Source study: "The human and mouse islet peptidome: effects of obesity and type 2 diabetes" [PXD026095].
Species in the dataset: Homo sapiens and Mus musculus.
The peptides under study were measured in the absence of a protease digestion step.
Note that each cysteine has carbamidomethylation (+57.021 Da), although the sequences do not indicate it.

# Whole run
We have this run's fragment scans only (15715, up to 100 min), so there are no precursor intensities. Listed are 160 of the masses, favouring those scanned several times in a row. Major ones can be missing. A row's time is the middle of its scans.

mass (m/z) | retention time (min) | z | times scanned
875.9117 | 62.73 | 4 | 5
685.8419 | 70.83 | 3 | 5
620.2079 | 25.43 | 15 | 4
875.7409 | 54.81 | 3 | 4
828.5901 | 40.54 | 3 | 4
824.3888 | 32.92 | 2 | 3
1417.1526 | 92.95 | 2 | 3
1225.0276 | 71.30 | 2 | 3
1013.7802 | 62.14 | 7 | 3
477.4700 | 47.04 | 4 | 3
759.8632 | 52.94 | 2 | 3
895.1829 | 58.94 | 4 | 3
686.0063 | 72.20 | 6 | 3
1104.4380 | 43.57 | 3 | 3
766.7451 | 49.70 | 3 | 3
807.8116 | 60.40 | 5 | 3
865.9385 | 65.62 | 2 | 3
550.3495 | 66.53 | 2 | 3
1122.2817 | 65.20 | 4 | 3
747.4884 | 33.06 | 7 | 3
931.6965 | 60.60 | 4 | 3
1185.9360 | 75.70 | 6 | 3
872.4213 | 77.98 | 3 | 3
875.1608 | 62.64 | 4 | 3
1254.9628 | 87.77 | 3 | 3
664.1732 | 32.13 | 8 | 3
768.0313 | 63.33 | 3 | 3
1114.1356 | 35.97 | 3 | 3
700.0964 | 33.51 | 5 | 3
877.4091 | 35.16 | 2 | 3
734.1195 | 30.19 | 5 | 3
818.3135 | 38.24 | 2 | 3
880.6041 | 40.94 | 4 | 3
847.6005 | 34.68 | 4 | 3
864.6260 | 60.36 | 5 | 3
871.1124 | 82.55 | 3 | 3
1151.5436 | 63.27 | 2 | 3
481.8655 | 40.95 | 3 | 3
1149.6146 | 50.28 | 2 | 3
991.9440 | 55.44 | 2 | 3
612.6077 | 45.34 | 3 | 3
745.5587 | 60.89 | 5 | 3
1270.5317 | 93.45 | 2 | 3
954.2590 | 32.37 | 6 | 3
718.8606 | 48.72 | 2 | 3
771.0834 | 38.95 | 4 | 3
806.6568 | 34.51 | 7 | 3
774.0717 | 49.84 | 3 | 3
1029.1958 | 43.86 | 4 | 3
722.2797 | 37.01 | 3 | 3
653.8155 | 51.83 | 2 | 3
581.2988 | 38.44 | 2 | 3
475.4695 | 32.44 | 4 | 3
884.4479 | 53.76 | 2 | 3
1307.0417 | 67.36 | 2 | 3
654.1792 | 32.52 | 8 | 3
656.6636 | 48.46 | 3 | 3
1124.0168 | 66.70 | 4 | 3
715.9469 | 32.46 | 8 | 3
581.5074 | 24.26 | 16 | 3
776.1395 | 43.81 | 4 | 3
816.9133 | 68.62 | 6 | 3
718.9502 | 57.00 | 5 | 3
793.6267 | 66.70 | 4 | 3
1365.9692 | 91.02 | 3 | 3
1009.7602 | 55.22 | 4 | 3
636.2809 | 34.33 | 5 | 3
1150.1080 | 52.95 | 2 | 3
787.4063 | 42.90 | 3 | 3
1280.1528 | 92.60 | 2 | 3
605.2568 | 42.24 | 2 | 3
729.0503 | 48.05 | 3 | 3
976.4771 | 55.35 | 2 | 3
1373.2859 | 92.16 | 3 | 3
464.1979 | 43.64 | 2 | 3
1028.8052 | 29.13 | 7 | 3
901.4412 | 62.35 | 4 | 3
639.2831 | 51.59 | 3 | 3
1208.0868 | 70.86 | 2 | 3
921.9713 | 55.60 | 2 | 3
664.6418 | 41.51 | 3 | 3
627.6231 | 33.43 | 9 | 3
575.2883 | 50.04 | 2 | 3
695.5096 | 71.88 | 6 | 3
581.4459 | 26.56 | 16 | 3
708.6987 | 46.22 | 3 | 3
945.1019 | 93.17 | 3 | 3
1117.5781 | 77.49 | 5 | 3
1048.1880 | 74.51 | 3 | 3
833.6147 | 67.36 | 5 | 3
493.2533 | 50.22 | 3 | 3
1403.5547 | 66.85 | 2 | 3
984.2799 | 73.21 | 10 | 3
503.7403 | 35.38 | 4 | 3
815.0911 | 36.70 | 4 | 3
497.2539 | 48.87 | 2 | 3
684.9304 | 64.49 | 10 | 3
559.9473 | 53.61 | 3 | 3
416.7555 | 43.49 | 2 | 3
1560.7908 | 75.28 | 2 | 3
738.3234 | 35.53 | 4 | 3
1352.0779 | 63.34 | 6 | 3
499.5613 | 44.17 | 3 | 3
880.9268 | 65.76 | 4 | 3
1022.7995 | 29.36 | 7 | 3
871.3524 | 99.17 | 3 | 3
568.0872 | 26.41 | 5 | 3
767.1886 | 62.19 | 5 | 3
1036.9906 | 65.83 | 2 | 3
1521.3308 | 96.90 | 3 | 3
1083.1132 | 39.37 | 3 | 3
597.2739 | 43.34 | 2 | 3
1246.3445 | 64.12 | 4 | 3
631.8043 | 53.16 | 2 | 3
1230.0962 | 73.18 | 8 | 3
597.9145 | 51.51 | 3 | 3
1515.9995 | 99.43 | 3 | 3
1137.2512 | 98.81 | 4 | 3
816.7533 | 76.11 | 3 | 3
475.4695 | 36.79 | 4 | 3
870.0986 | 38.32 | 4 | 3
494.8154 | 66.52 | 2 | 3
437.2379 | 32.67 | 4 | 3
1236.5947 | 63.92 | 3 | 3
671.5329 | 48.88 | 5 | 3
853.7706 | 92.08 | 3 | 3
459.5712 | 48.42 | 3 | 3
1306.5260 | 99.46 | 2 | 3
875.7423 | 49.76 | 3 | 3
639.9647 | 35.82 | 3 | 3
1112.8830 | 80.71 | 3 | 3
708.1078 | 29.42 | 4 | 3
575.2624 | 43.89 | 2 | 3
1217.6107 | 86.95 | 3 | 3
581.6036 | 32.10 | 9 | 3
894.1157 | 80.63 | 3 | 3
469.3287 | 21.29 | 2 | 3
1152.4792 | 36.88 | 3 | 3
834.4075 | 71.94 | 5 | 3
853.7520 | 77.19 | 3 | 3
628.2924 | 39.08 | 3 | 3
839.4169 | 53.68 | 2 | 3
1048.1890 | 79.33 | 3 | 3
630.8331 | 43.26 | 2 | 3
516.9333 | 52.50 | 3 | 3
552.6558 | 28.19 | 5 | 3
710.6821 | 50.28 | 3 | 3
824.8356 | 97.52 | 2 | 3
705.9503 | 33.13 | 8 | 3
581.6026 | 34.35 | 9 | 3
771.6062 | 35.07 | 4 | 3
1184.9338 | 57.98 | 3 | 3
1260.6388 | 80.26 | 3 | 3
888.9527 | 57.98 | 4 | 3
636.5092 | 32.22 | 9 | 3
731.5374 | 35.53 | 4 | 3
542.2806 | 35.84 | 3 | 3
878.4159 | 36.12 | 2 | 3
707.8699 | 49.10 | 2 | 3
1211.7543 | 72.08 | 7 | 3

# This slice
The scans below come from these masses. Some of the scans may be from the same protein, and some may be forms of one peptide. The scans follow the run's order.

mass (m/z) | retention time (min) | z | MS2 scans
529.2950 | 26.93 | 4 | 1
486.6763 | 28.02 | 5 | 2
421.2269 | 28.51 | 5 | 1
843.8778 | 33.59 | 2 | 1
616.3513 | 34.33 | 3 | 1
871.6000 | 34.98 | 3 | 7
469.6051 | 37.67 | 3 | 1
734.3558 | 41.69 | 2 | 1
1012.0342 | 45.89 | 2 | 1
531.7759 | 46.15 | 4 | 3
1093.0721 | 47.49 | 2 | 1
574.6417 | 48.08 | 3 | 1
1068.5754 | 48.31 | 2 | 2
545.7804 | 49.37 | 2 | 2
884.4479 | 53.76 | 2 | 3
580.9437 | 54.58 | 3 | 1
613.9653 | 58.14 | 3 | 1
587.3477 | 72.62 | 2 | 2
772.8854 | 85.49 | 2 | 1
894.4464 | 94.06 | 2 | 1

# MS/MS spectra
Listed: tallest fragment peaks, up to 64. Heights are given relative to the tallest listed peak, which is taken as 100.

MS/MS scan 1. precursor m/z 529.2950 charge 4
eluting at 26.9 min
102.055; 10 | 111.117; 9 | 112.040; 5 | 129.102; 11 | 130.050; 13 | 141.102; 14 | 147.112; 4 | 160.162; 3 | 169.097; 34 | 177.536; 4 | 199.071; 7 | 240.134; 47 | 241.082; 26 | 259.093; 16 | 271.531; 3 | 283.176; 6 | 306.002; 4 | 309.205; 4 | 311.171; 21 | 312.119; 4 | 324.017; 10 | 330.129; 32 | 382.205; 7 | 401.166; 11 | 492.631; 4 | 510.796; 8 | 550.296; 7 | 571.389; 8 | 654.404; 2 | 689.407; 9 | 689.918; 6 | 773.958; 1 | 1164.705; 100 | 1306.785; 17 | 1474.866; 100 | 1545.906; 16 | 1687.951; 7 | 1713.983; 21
Fragment matches:
102.055	a(1)+
129.102	y(1)-H2O+
130.050	b(1)+
141.102	int AP-CO
147.112	y(1)+
169.097	int AP
240.134	int AAP
241.082	b(2)-H2O+
259.093	b(2)+
311.171	int AAPA
312.119	b(3)-H2O+
330.129	b(3)+
401.166	b(4)+
571.389	y(5)+
689.407	y(14)++
1164.705	y(11)+
1306.785	y(13)+
1474.866	y(15)+
1545.906	y(16)+
1713.983	y(18)+
Peptide call: [+42.0106]-SEAAPAAPAAAPPAEKAPAKKK, confident, 99%
From: Histone H1.2 (H1-2, P15864, Mus musculus)

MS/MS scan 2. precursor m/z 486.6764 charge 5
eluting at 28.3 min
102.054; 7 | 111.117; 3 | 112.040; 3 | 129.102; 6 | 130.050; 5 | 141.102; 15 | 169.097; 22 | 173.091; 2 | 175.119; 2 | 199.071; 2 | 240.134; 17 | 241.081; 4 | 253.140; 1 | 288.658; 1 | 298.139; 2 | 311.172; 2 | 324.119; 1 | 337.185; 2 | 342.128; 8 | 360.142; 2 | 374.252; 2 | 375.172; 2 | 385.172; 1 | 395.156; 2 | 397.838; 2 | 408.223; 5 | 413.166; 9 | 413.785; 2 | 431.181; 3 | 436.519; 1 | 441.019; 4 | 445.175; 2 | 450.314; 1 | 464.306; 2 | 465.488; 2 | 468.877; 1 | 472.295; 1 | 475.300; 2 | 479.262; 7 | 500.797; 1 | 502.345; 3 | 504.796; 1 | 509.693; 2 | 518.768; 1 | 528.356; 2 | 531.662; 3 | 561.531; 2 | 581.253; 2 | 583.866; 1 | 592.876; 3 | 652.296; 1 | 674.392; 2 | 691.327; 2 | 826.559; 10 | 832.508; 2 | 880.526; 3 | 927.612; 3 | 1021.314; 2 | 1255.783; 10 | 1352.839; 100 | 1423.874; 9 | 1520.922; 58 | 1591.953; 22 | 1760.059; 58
Fragment matches:
102.054	a(1)+
130.050	b(1)+
141.102	int AP-CO
169.097	int AP
173.091	int TA
175.119	y(1)+
240.134	int APA
241.081	b(2)-H2O+
298.139	int PAE
311.172	int APAA
337.185	int PAAP
342.128	b(3)-H2O+
360.142	b(3)+
374.252	y(3)+
408.223	int PAAPA
413.166	b(4)-H2O+
413.785	y(7)++
431.181	b(4)+
464.306	y(8)++
475.300	y(13)+++
479.262	int PAAPAA
502.345	y(4)+
528.356	y(9)++
581.253	b(6)-H2O+
583.866	y(10)-H2O++
592.876	y(10)++
652.296	b(7)-H2O+
826.559	y(7)+
880.526	y(17)++
927.612	y(8)+
1255.783	y(11)+
1352.839	y(12)+
1423.874	y(13)+
1520.922	y(14)+
1591.953	y(15)+
1760.059	y(17)+
Peptide call: [+42.0106]-SETAPAAPAAPAPAEKTPVKKKAR, confident, 99%
From: Histone H1.4 (H1-4, P43274, Mus musculus)

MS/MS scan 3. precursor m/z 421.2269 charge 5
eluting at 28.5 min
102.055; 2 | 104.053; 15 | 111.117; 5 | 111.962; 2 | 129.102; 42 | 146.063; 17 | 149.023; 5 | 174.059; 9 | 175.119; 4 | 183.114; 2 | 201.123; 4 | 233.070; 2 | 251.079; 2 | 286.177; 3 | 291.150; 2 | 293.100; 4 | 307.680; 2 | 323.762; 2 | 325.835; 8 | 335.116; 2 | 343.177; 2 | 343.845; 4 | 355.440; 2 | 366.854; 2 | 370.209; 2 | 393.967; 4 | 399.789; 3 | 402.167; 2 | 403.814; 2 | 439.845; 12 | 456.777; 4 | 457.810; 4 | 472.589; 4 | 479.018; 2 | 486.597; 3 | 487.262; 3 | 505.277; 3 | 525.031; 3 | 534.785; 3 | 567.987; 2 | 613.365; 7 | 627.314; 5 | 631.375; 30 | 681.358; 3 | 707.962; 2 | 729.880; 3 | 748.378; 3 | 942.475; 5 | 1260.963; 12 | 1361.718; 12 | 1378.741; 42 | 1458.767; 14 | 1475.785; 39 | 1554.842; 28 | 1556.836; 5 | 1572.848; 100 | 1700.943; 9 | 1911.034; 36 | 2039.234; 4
Fragment matches:
102.055	immonium E
104.053	immonium M
146.063	a(1)+
174.059	b(1)+
175.119	y(1)+
307.680	y(5)-NH3++
402.167	b(3)+
534.785	y(9)++
613.365	y(5)-H2O+
627.314	b(5)+
631.375	y(5)+
681.358	y(12)-NH3++
729.880	y(13)-NH3++
1361.718	y(12)-NH3+
1378.741	y(12)+
1458.767	y(13)-NH3+
1475.785	y(13)+
1554.842	y(14)-H2O+
1572.848	y(14)+
1700.943	y(15)+
1911.034	y(17)-H2O+
Peptide call: [+42.0106]-MEVKPPPGRPQPDSGRRR, fairly confident, 90%
From: Heterogeneous nuclear ribonucleoprotein A3 (Hnrnpa3, Q8BG05, Mus musculus)

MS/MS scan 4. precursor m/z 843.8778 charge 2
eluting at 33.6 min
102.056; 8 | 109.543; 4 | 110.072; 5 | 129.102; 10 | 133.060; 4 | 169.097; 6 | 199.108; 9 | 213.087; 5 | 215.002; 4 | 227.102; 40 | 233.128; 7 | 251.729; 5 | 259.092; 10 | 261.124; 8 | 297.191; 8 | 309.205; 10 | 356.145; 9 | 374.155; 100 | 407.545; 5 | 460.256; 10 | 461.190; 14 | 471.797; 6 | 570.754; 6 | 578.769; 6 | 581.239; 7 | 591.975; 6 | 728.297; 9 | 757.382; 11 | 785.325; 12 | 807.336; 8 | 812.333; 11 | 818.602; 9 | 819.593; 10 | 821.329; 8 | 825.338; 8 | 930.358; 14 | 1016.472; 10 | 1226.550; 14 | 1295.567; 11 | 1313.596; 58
Fragment matches:
102.056	immonium E
169.097	int PA
199.108	int PE-CO
227.102	int PE
233.128	a(2)+
259.092	y(2)-H2O+
261.124	b(2)+
297.191	int PAK
356.145	y(3)-H2O+
374.155	y(3)+
460.256	b(4)+
461.190	y(4)+
757.382	b(7)+
930.358	y(9)+
1226.550	b(12)+
1295.567	b(13)-H2O+
1313.596	b(13)+
Peptide call: YPAKPEAPGEDASPEE, fairly confident, 90%
From: Peptide YY (Pyy, Q9EPS2, Mus musculus)

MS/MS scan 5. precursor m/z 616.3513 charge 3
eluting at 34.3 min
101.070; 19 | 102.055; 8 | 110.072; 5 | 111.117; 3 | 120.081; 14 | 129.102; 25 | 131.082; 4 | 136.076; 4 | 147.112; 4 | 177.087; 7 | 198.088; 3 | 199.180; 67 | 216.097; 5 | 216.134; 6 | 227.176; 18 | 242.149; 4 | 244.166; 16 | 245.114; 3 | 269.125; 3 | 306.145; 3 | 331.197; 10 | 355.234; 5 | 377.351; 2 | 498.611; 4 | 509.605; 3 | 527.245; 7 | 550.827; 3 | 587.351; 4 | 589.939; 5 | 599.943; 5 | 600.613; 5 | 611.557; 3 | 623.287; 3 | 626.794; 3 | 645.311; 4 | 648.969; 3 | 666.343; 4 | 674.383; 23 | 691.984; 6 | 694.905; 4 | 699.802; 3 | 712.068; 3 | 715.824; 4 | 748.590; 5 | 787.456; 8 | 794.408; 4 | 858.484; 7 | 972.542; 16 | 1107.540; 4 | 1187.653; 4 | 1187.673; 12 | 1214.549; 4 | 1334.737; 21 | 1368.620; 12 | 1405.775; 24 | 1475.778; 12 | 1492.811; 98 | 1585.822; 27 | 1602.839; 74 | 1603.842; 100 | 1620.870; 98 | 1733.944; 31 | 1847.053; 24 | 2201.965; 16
Fragment matches:
101.070	immonium Q
120.081	immonium F
129.102	y(1)-H2O+
147.112	y(1)+
198.088	int QS-H2O
199.180	a(2)+
216.097	int QS
216.134	int SK
227.176	b(2)+
242.149	int LQ
244.166	y(2)+
306.145	int SAF
331.197	y(3)+
355.234	b(3)+
550.827	y(10)++
587.351	y(5)+
674.383	y(6)+
694.905	b(13)++
787.456	y(7)+
858.484	b(8)-NH3+
972.542	y(9)+
1187.673	y(11)+
1334.737	y(12)+
1405.775	y(13)+
1475.778	y(14)-NH3+
1492.811	y(14)+
1602.839	y(15)-H2O+
1603.842	y(15)-NH3+
1620.870	y(15)+
1733.944	y(16)+
Peptide call: LLQSAFSKNALSKQSPK, confident, 99%
From: Neuroendocrine convertase 1 (Pcsk1, P63239, Mus musculus)

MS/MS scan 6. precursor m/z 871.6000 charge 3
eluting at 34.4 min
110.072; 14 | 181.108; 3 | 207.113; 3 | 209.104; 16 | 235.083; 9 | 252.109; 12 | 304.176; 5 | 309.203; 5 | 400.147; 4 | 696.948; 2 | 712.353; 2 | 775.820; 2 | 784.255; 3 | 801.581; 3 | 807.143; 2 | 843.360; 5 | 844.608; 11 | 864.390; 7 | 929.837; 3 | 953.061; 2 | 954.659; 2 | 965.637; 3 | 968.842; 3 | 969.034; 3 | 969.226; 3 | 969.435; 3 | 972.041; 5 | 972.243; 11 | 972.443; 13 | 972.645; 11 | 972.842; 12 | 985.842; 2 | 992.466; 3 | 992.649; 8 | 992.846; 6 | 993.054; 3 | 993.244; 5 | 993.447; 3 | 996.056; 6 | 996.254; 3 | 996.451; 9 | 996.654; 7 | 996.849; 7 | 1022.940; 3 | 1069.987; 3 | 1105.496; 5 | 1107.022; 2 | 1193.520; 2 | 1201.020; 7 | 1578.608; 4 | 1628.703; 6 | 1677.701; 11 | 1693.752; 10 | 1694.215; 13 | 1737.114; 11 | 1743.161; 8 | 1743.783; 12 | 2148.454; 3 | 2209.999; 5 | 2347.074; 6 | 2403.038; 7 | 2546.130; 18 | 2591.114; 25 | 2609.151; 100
Fragment matches: none made
Peptide call: unknown

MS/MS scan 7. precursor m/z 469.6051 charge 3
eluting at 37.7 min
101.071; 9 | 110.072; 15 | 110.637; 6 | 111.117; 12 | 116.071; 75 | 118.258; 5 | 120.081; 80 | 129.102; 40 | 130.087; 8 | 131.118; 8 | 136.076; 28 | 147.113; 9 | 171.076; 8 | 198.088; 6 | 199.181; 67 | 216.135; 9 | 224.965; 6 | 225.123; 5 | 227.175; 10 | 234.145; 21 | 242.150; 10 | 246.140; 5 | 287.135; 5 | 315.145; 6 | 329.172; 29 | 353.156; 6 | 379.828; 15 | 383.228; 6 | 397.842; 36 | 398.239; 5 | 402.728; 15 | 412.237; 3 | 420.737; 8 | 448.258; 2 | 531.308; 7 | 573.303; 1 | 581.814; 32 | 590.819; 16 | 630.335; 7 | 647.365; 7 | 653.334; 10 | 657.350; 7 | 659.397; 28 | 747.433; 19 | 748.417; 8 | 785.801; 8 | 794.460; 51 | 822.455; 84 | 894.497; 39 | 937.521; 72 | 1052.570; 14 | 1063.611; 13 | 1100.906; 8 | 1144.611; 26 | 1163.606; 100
Relative to scan 5, this peptide measures about 440.24 Da lighter. The peaks in common include that scan's b(2)+ and y(1)+. Shifted by that mass: that scan's y(6)+ to 234.145 (y(2)+ here), y(11)+ to 747.433 (y(7)+ here), y(12)+ to 894.497 (y(8)+ here), y(14)+ to 1052.570 (y(10)+ here).
Fragment matches:
101.071	immonium Q
120.081	immonium F
129.102	y(1)-H2O+
130.087	y(1)-NH3+
147.113	y(1)+
199.181	a(2)+
216.135	y(2)-H2O+
227.175	b(2)+
234.145	y(2)+
287.135	int QSA
581.814	y(11)-H2O++
590.819	y(11)++
647.365	y(12)++
747.433	y(7)+
894.497	y(8)+
1052.570	y(10)+
1163.606	y(11)-NH3+
Peptide call: LLQSAFSKNALSK, confident, 99%
From: Neuroendocrine convertase 1 (Pcsk1, P63239, Mus musculus)

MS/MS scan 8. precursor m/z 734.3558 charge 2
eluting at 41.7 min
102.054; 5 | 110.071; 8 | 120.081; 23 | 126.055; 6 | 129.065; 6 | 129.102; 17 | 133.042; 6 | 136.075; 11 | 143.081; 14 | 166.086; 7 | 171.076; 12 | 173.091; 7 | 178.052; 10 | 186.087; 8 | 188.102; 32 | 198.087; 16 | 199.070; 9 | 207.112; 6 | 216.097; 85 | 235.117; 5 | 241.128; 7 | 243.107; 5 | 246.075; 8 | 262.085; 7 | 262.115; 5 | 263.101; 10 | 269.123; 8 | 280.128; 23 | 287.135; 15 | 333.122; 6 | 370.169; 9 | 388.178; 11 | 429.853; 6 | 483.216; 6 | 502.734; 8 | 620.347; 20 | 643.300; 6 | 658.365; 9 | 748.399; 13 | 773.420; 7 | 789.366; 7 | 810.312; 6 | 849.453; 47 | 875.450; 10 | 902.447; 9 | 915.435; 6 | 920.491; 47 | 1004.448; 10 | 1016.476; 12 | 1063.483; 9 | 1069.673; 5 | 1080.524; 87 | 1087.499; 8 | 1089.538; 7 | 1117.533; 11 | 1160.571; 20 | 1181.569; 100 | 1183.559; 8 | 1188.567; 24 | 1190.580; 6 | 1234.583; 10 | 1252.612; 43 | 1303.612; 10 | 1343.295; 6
Fragment matches:
120.081	immonium F
133.042	immonium C(cam)
166.086	y(1)+
173.091	int TA
186.087	int AN
188.102	a(2)+
198.087	b(2)-H2O+
199.070	b(2)-NH3+
216.097	b(2)+
262.085	int TC
262.115	y(2)-H2O+
263.101	y(2)-NH3+
269.123	b(3)-H2O+
280.128	y(2)+
287.135	b(3)+
333.122	int ATC
370.169	b(4)-H2O+
388.178	b(4)+
502.734	b(9)++
620.347	y(5)+
643.300	b(12)-NH3++
748.399	y(6)+
849.453	y(7)+
920.491	y(8)+
1004.448	b(9)+
1063.483	y(9)-NH3+
1080.524	y(9)+
1089.538	a(10)+
1117.533	b(10)+
1181.569	y(10)+
1188.567	b(11)+
1234.583	y(11)-H2O+
1252.612	y(11)+
Peptide call: NTATCATQRLANF, confident, 99%
From: Islet amyloid polypeptide (Iapp, P12968, Mus musculus)

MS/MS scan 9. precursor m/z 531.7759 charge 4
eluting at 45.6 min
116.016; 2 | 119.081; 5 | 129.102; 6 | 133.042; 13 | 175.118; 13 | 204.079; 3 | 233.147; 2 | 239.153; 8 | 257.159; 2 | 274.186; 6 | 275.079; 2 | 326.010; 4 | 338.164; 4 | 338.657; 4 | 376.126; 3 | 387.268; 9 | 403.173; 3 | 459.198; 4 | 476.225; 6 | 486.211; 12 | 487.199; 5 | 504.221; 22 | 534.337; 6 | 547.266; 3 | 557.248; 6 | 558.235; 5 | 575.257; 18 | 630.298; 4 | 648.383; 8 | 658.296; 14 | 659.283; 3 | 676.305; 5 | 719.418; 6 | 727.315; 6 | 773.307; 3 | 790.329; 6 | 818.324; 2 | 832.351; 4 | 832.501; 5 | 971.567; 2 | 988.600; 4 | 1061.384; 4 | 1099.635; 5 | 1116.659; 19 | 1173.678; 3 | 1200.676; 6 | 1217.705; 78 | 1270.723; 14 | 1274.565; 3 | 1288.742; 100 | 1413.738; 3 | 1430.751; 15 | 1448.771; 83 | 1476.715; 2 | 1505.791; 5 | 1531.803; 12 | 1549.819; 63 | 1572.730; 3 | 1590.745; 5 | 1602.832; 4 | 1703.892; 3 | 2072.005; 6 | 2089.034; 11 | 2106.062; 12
Fragment matches:
133.042	immonium C(cam)
175.118	y(1)+
257.159	y(2)-NH3+
274.186	y(2)+
275.079	int CN
338.657	b(6)++
376.126	int CNT
387.268	y(3)+
403.173	b(3)+
476.225	a(4)+
486.211	b(4)-H2O+
487.199	b(4)-NH3+
504.221	b(4)+
534.337	y(4)+
547.266	a(5)+
557.248	b(5)-H2O+
558.235	b(5)-NH3+
575.257	b(5)+
648.383	y(5)+
658.296	b(6)-H2O+
659.283	b(6)-NH3+
676.305	b(6)+
719.418	y(6)+
818.324	b(7)-H2O+
832.501	y(7)+
971.567	y(8)-NH3+
988.600	y(8)+
1099.635	y(9)-NH3+
1116.659	y(9)+
1200.676	y(10)-NH3+
1217.705	y(10)+
1270.723	y(11)-H2O+
1274.565	b(11)-H2O+
1288.742	y(11)+
1430.751	y(12)-H2O+
1448.771	y(12)+
1531.803	y(13)-H2O+
1549.819	y(13)+
1572.730	b(14)-H2O+
1590.745	b(14)+
1602.832	y(14)-H2O+
1703.892	y(15)-H2O+
Peptide call: KCNTATCATQRLANFLVR, confident, 99%
From: Islet amyloid polypeptide (Iapp, P12968, Mus musculus)

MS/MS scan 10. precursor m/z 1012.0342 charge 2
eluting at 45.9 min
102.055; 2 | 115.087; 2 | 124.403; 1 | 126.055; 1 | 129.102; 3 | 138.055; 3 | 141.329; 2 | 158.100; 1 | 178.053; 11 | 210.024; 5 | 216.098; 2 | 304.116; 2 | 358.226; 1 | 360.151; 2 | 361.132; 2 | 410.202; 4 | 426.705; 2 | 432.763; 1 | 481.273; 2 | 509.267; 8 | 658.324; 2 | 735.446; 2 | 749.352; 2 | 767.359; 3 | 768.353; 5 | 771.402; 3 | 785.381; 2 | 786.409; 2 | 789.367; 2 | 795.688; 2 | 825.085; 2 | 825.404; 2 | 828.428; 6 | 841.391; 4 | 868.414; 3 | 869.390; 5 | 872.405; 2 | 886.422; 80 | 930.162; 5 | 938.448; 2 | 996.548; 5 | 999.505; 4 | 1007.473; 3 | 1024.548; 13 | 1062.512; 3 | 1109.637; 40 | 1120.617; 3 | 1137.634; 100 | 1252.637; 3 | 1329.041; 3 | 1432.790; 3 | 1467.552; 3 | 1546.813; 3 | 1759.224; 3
Fragment matches:
102.055	y(1)-H2O+
216.098	y(2)-H2O+
304.116	y(3)-NH3+
360.151	y(4)-H2O+
361.132	y(4)-NH3+
410.202	int PPTN
509.267	int PPTNV
658.324	b(6)+
771.402	b(7)+
789.367	y(8)+
828.428	b(8)+
868.414	y(9)-H2O+
869.390	y(9)-NH3+
886.422	y(9)+
996.548	a(10)+
999.505	y(10)+
1024.548	b(10)+
1109.637	a(11)+
1120.617	b(11)-NH3+
1137.634	b(11)+
1252.637	y(13)+
1432.790	b(14)+
1546.813	b(15)+
Peptide call: VRSSNNLGPVLPPTNVGSNT, fairly confident, 90%
From: Islet amyloid polypeptide (Iapp, P12968, Mus musculus)

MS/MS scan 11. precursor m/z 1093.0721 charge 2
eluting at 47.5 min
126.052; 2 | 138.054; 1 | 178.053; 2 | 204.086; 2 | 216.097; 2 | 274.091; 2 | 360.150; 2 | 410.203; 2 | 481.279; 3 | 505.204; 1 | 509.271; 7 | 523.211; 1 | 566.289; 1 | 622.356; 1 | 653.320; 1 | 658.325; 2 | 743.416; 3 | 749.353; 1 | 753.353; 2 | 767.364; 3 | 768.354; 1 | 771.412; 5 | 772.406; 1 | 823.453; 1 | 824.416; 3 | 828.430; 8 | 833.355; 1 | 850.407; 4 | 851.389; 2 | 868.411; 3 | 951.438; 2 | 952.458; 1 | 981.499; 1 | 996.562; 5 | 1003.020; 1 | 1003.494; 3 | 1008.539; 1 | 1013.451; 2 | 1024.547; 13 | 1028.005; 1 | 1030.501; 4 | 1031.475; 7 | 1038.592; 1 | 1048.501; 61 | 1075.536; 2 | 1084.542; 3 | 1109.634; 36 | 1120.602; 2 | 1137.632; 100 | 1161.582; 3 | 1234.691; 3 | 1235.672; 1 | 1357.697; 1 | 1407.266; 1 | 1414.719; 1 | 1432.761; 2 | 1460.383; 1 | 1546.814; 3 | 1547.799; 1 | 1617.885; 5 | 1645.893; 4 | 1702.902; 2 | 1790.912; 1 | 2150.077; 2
Relative to scan 10, this peptide measures about 162.08 Da heavier. The peaks in common include scan 10's b(6)+, b(7)+, b(8)+, b(10)+, b(11)+, b(14)+ and b(15)+. Moved by the same mass: scan 10's y(8)+ to 951.438 (y(9)+ here), y(9)+ to 1048.501 (y(10)+ here), y(10)+ to 1161.582 (y(11)+ here), y(13)+ to 1414.719 (y(14)+ here).
Fragment matches:
216.097	int TN
360.150	int GSNT
410.203	int PPTN
509.271	int PPTNV
523.211	y(5)-NH3+
566.289	int PPTNVG
658.325	b(6)+
743.416	a(7)+
753.353	y(7)+
771.412	b(7)+
823.453	b(16)++
828.430	b(8)+
951.438	y(9)+
1003.020	b(20)++
1024.547	b(10)+
1030.501	y(10)-H2O+
1031.475	y(10)-NH3+
1048.501	y(10)+
1084.542	prec-NH3++
1109.634	a(11)+
1120.602	b(11)-NH3+
1137.632	b(11)+
1161.582	y(11)+
1234.691	b(12)+
1357.697	y(13)+
1414.719	y(14)+
1432.761	b(14)+
1546.814	b(15)+
1645.893	b(16)+
1702.902	b(17)+
Peptide call: VRSSNNLGPVLPPTNVGSNTY-[-0.9840], confident, 99%
From: Islet amyloid polypeptide (Iapp, P12968, Mus musculus)

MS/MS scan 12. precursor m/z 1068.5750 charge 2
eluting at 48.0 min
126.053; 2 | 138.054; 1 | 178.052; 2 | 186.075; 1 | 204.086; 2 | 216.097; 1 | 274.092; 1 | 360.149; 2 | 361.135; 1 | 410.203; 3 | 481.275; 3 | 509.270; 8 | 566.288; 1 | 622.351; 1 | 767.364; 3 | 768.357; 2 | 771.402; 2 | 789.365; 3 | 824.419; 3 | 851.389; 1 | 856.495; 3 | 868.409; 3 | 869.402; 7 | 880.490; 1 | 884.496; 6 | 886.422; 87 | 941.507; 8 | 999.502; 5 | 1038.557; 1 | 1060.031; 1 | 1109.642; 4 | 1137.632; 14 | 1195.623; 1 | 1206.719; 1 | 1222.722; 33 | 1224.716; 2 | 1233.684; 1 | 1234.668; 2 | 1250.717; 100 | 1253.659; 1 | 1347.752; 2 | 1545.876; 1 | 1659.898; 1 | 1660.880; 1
Compared with scan 10, the neutral mass is about 113.08 Da heavier. Shared peaks include that scan's y(8)+, y(9)+ and y(10)+. Moved by the same mass: scan 10's b(6)+ to 771.402 (b(7)+ here), b(7)+ to 884.496 (b(8)+ here), b(8)+ to 941.507 (b(9)+ here), b(10)+ to 1137.632 (b(11)+ here), b(11)+ to 1250.717 (b(12)+ here).
Fragment matches:
216.097	y(2)-H2O+
360.149	y(4)-H2O+
361.135	y(4)-NH3+
410.203	int PPTN
509.270	int PPTNV
566.288	int PPTNVG
771.402	b(7)+
789.365	y(8)+
856.495	a(8)+
868.409	y(9)-H2O+
869.402	y(9)-NH3+
884.496	b(8)+
886.422	y(9)+
941.507	b(9)+
999.502	y(10)+
1038.557	b(10)+
1060.031	prec-NH3++
1137.632	b(11)+
1195.623	y(12)+
1222.722	a(12)+
1233.684	b(12)-NH3+
1250.717	b(12)+
1347.752	b(13)+
1545.876	b(15)+
1659.898	b(16)+
Peptide call: LVRSSNNLGPVLPPTNVGSNT, fairly confident, 90%
From: Islet amyloid polypeptide (Iapp, P12968, Mus musculus)

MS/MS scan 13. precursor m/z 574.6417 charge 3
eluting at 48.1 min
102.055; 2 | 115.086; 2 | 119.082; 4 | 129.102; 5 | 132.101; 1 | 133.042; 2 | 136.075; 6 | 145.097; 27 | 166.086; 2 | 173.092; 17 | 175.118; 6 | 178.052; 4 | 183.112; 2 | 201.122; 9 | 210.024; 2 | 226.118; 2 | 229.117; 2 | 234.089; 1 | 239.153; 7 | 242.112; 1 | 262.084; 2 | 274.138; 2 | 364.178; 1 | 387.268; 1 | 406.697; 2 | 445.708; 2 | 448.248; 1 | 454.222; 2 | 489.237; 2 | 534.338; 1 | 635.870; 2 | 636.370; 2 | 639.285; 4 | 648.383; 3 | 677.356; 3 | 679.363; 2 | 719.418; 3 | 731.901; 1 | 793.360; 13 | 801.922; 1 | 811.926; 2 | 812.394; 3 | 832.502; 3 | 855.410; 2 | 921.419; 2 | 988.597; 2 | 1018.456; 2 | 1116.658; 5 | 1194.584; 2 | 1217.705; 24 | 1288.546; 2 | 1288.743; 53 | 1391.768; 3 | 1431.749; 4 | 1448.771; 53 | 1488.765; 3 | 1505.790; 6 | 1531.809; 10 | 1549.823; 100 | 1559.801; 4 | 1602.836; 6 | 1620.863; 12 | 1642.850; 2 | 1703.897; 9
Against scan 9, this peptide measures about 402.17 Da lighter. Recurring here: scan 9's y(6)+, y(7)+, y(8)+, y(9)+, y(10)+, y(11)+, y(12)+ and y(13)+. Shifted by that mass: that scan's b(5)+ to 173.092 (b(2)+ here), b(6)+ to 274.138 (b(3)+ here).
Fragment matches:
133.042	immonium C(cam)
145.097	a(2)+
173.092	b(2)+
175.118	y(1)+
234.089	int TC-CO
262.084	int TC
274.138	b(3)+
387.268	y(3)+
445.708	b(8)++
534.338	y(4)+
635.870	y(11)-H2O++
648.383	y(5)+
719.418	y(6)+
801.922	y(14)-H2O++
832.502	y(7)+
988.597	y(8)+
1116.658	y(9)+
1217.705	y(10)+
1288.743	y(11)+
1431.749	y(12)-NH3+
1448.771	y(12)+
1531.809	y(13)-H2O+
1549.823	y(13)+
1602.836	y(14)-H2O+
1620.863	y(14)+
Peptide call: TATCATQRLANFLVR, confident, 99%
From: Islet amyloid polypeptide (Iapp, P12968, Mus musculus)

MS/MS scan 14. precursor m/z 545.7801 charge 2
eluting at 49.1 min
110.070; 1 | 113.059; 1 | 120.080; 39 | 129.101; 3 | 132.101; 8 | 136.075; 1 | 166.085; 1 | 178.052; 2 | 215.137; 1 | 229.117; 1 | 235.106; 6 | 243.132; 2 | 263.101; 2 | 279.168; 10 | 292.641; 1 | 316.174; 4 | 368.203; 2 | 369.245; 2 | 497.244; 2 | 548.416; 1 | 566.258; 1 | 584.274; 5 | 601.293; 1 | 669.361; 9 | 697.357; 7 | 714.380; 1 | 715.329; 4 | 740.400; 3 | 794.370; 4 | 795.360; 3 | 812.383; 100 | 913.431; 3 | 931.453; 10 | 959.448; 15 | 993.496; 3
Fragment matches:
120.080	immonium F
132.101	y(1)+
229.117	int LD
235.106	int DF-CO
263.101	int DF
279.168	y(2)+
292.641	b(5)++
368.203	b(3)+
497.244	b(4)+
566.258	b(5)-H2O+
584.274	b(5)+
669.361	a(6)+
697.357	b(6)+
794.370	b(7)-H2O+
795.360	b(7)-NH3+
812.383	b(7)+
931.453	a(8)+
959.448	b(8)+
993.496	y(8)+
Peptide call: PNRESLDFL, confident, 98%
From: Islet amyloid polypeptide (Iapp, P12968, Mus musculus)

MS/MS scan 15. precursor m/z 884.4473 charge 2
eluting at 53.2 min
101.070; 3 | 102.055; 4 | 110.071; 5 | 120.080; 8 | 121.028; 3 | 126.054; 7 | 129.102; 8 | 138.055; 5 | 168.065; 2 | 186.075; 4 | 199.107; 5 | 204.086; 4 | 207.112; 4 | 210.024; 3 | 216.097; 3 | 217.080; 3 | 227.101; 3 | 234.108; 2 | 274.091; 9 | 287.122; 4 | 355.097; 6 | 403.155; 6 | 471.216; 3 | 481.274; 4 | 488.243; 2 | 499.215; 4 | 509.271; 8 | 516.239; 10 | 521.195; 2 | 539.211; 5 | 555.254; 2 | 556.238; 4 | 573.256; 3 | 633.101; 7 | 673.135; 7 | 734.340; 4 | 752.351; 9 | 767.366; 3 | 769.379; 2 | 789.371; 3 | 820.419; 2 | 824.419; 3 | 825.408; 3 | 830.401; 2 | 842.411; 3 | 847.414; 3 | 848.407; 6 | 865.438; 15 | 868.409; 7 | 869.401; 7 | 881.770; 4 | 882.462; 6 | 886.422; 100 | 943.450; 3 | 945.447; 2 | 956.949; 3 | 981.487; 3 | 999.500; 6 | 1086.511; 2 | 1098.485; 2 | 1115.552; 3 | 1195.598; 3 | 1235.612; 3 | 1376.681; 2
Against scan 10, the neutral mass is about 255.17 Da lighter. The peaks in common include scan 10's y(8)+, y(9)+ and y(10)+. Moved by the same mass: that scan's b(6)+ to 403.155 (b(4)+ here), b(7)+ to 516.239 (b(5)+ here), b(8)+ to 573.256 (b(6)+ here), b(10)+ to 769.379 (b(8)+ here), b(11)+ to 882.462 (b(9)+ here).
Fragment matches:
102.055	y(1)-H2O+
199.107	int PT
216.097	y(2)-H2O+
217.080	y(2)-NH3+
234.108	y(2)+
403.155	b(4)+
488.243	a(5)+
499.215	b(5)-NH3+
509.271	int PPTNV
516.239	b(5)+
555.254	b(6)-H2O+
556.238	b(6)-NH3+
573.256	b(6)+
752.351	b(8)-NH3+
769.379	b(8)+
789.371	y(8)+
865.438	b(9)-NH3+
868.409	y(9)-H2O+
869.401	y(9)-NH3+
882.462	b(9)+
886.422	y(9)+
981.487	y(10)-H2O+
999.500	y(10)+
1235.612	y(13)-NH3+
Peptide call: SSNNLGPVLPPTNVGSNT, fairly confident, 90%
From: Islet amyloid polypeptide (Iapp, P12968, Mus musculus)

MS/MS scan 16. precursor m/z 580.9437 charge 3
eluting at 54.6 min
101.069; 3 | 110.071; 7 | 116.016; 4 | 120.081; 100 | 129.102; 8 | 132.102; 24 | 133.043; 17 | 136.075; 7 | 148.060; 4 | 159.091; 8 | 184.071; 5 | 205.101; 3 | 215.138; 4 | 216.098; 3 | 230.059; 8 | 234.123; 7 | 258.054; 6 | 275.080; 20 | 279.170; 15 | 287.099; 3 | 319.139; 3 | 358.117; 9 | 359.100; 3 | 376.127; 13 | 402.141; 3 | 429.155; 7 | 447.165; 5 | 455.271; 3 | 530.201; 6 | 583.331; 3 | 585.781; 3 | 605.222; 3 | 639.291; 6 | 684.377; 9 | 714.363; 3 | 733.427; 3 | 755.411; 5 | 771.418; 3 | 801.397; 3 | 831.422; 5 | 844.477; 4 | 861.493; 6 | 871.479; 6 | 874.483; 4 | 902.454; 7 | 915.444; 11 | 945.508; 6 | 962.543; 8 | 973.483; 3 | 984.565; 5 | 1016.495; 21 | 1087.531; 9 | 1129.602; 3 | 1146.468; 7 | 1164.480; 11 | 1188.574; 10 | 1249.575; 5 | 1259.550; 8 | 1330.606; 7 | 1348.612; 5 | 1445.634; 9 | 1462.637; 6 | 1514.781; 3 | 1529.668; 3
Fragment matches:
101.069	immonium Q
120.081	immonium F
132.102	y(1)+
133.043	a(1)+
216.098	int NT
258.054	b(2)-NH3+
275.080	b(2)+
279.170	y(2)+
358.117	b(3)-H2O+
359.100	b(3)-NH3+
376.127	b(3)+
429.155	b(4)-H2O+
447.165	b(4)+
455.271	int RLAN
530.201	b(5)-H2O+
639.291	b(11)++
733.427	y(6)+
844.477	y(7)-NH3+
861.493	y(7)+
945.508	y(8)-NH3+
962.543	y(8)+
1146.468	b(10)-H2O+
1164.480	b(10)+
1259.550	b(11)-H2O+
1330.606	b(12)-H2O+
1348.612	b(12)+
1445.634	b(13)-NH3+
1462.637	b(13)+
Peptide call: CNTATCATQRLANFL, confident, 99%
From: Islet amyloid polypeptide (Iapp, P12968, Mus musculus)

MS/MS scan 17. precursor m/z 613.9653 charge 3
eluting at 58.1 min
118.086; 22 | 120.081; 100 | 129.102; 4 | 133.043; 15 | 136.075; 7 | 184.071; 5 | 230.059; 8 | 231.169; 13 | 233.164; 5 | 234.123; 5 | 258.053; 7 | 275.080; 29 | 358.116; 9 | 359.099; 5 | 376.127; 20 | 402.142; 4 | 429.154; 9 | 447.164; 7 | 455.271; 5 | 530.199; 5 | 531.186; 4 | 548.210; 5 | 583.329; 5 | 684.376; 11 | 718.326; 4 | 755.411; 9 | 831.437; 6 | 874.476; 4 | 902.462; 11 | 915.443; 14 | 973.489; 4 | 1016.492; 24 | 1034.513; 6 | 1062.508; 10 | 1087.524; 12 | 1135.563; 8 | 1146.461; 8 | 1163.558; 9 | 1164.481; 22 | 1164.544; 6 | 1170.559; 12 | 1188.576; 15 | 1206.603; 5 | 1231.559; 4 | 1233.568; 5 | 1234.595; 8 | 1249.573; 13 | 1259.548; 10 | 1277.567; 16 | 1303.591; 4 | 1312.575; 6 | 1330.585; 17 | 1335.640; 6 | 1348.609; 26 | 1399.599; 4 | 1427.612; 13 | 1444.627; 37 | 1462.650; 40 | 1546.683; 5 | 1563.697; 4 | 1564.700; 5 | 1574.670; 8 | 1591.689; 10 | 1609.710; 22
Against scan 16, the neutral mass is about 99.06 Da heavier. Shared peaks include that scan's b(2)+, b(3)+, b(4)+, b(10)+, b(12)+ and b(13)+. Moved by the same mass: that scan's y(1)+ to 231.169 (y(2)+ here).
Fragment matches:
118.086	y(1)+
120.081	immonium F
133.043	a(1)+
231.169	y(2)+
258.053	b(2)-NH3+
275.080	b(2)+
358.116	b(3)-H2O+
359.099	b(3)-NH3+
376.127	b(3)+
429.154	b(4)-H2O+
447.164	b(4)+
455.271	int RLAN
530.199	b(5)-H2O+
531.186	b(5)-NH3+
548.210	b(5)+
1164.481	b(10)+
1249.573	a(11)+
1259.548	b(11)-H2O+
1277.567	b(11)+
1330.585	b(12)-H2O+
1348.609	b(12)+
1444.627	b(13)-H2O+
1462.650	b(13)+
1591.689	b(14)-H2O+
1609.710	b(14)+
Peptide call: CNTATCATQRLANFLV, confident, 99%
From: Islet amyloid polypeptide (Iapp, P12968, Mus musculus)

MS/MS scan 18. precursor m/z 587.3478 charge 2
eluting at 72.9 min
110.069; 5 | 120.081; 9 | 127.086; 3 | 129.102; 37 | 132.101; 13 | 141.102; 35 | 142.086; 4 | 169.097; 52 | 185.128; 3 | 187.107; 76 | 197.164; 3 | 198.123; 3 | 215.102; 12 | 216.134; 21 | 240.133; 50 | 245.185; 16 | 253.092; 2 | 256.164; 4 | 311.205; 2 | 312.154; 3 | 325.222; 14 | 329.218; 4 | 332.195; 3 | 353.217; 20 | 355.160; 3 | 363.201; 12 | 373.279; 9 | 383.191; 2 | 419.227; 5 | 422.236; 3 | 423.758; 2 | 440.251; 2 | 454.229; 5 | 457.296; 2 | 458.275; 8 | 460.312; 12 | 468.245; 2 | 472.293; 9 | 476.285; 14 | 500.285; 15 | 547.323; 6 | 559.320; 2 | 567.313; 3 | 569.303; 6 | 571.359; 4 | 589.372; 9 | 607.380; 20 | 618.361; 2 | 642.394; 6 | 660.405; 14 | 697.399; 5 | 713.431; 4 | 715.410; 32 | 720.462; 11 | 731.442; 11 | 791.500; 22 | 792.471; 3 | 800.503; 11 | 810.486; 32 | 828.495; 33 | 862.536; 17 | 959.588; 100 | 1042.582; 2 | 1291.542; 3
Fragment matches:
120.081	immonium F
132.101	y(1)+
187.107	a(2)+
215.102	b(2)+
240.133	int PAA
245.185	y(2)+
256.164	int AAL
311.205	int SKL-H2O
312.154	b(3)+
329.218	int SKL
332.195	int ALF
353.217	int PAAL
363.201	int FSK
373.279	y(3)+
383.191	b(4)+
419.227	int ALFS
454.229	b(5)+
460.312	y(4)+
476.285	int LFSK
500.285	int PAALF
567.313	b(6)+
589.372	y(5)-H2O+
607.380	y(5)+
720.462	y(6)+
791.500	y(7)+
862.536	y(8)+
959.588	y(9)+
1042.582	b(10)+
Peptide call: DVPAALFSKLL, confident, 99%
From: Peptide YY (Pyy, Q9EPS2, Mus musculus)

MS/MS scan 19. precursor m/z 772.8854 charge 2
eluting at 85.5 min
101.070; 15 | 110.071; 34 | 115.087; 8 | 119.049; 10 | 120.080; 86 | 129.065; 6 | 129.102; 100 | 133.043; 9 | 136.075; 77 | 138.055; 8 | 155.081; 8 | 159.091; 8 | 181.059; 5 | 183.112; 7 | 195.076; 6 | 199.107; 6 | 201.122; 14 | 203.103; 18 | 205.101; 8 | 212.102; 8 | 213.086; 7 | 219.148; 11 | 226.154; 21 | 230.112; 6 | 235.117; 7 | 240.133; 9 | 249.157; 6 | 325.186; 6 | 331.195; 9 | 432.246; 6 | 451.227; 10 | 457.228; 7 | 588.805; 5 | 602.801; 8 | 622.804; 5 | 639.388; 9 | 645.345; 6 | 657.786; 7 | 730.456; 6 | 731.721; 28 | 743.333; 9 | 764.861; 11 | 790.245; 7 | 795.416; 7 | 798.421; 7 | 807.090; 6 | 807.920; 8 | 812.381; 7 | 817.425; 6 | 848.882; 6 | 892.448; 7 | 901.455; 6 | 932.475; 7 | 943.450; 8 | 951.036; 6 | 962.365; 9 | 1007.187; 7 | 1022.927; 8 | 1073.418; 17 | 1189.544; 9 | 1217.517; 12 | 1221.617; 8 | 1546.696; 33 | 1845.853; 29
Fragment matches: none made
Peptide call: unidentified

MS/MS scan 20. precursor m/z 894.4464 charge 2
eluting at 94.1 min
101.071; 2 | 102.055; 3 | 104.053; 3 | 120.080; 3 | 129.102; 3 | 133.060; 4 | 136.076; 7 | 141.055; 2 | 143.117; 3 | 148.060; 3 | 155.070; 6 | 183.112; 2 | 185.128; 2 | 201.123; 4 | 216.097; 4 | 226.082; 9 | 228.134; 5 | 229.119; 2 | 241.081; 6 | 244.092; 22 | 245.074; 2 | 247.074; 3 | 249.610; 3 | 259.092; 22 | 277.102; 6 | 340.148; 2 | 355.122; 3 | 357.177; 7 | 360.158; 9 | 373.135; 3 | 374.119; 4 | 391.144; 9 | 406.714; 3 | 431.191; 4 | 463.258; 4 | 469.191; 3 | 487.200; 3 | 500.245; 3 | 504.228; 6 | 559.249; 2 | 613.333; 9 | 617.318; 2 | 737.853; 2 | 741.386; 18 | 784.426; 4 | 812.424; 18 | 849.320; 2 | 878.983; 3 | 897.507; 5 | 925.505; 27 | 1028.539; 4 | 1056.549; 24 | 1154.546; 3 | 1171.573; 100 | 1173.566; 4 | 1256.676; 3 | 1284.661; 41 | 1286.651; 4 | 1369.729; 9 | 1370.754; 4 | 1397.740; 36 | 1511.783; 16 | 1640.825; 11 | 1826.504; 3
Fragment matches:
101.071	immonium Q
102.055	immonium E
104.053	immonium M
148.060	y(1)+
185.128	int AL
201.123	int DI-CO
216.097	int NE-CO
226.082	int NE-H2O
228.134	int LN
229.119	int DI
244.092	int NE
247.074	int MD
259.092	y(2)-H2O+
277.102	y(2)+
357.177	int LNE
360.158	int LMD
373.135	y(3)-H2O+
374.119	y(3)-NH3+
391.144	y(3)+
406.714	b(7)++
431.191	int ALMD
463.258	b(8)++
487.200	y(4)-NH3+
500.245	b(4)+
504.228	y(4)+
613.333	b(5)+
741.386	b(6)+
784.426	a(7)+
812.424	b(7)+
897.507	a(8)+
925.505	b(8)+
1056.549	b(9)+
1154.546	b(10)-NH3+
1171.573	b(10)+
1284.661	b(11)+
1397.740	b(12)+
1511.783	b(13)+
1640.825	b(14)+
Peptide call: DDRLLQALMDILNEE, confident, 99%
From: Neuroendocrine convertase 1 (Pcsk1, P63239, Mus musculus)

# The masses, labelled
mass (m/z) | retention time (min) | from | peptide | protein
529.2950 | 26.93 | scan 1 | [+42.0106]-SEAAPAAPAAAPPAEKAPAKKK | H1-2
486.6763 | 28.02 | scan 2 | [+42.0106]-SETAPAAPAAPAPAEKTPVKKKAR | H1-4
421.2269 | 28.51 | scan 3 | [+42.0106]-MEVKPPPGRPQPDSGRRR | Hnrnpa3
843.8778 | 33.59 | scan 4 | YPAKPEAPGEDASPEE | Pyy
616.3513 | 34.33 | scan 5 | LLQSAFSKNALSKQSPK | Pcsk1
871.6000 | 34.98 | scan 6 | not assigned | -
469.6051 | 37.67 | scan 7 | LLQSAFSKNALSK | Pcsk1
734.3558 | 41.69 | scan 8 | NTATCATQRLANF | Iapp
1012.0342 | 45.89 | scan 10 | VRSSNNLGPVLPPTNVGSNT | Iapp
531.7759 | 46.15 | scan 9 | KCNTATCATQRLANFLVR | Iapp
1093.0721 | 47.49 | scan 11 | VRSSNNLGPVLPPTNVGSNTY-[-0.9840] | Iapp
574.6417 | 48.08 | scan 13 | TATCATQRLANFLVR | Iapp
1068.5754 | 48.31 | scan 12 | LVRSSNNLGPVLPPTNVGSNT | Iapp
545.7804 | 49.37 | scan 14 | PNRESLDFL | Iapp
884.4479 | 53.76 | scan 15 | SSNNLGPVLPPTNVGSNT | Iapp
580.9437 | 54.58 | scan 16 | CNTATCATQRLANFL | Iapp
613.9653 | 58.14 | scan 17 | CNTATCATQRLANFLV | Iapp
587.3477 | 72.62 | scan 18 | DVPAALFSKLL | Pyy
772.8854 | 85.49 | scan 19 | not assigned | -
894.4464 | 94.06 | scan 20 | DDRLLQALMDILNEE | Pcsk1

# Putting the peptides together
- Scans 4 and 18: 2 peptides of Peptide YY (Pyy, Q9EPS2, Mus musculus). These scans cover residues 29-44 and 68-78 of its 98 residues.
- Scans 5, 7 and 20: 3 peptides of Neuroendocrine convertase 1 (Pcsk1, P63239, Mus musculus). These scans cover residues 670-686 and 738-752 of its 753 residues.
- Scans 8, 9, 10, 11, 12, 13, 14, 15, 16 and 17: 10 peptides of Islet amyloid polypeptide (Iapp, P12968, Mus musculus). These scans cover residues 38-74 and 83-91 of its 93 residues.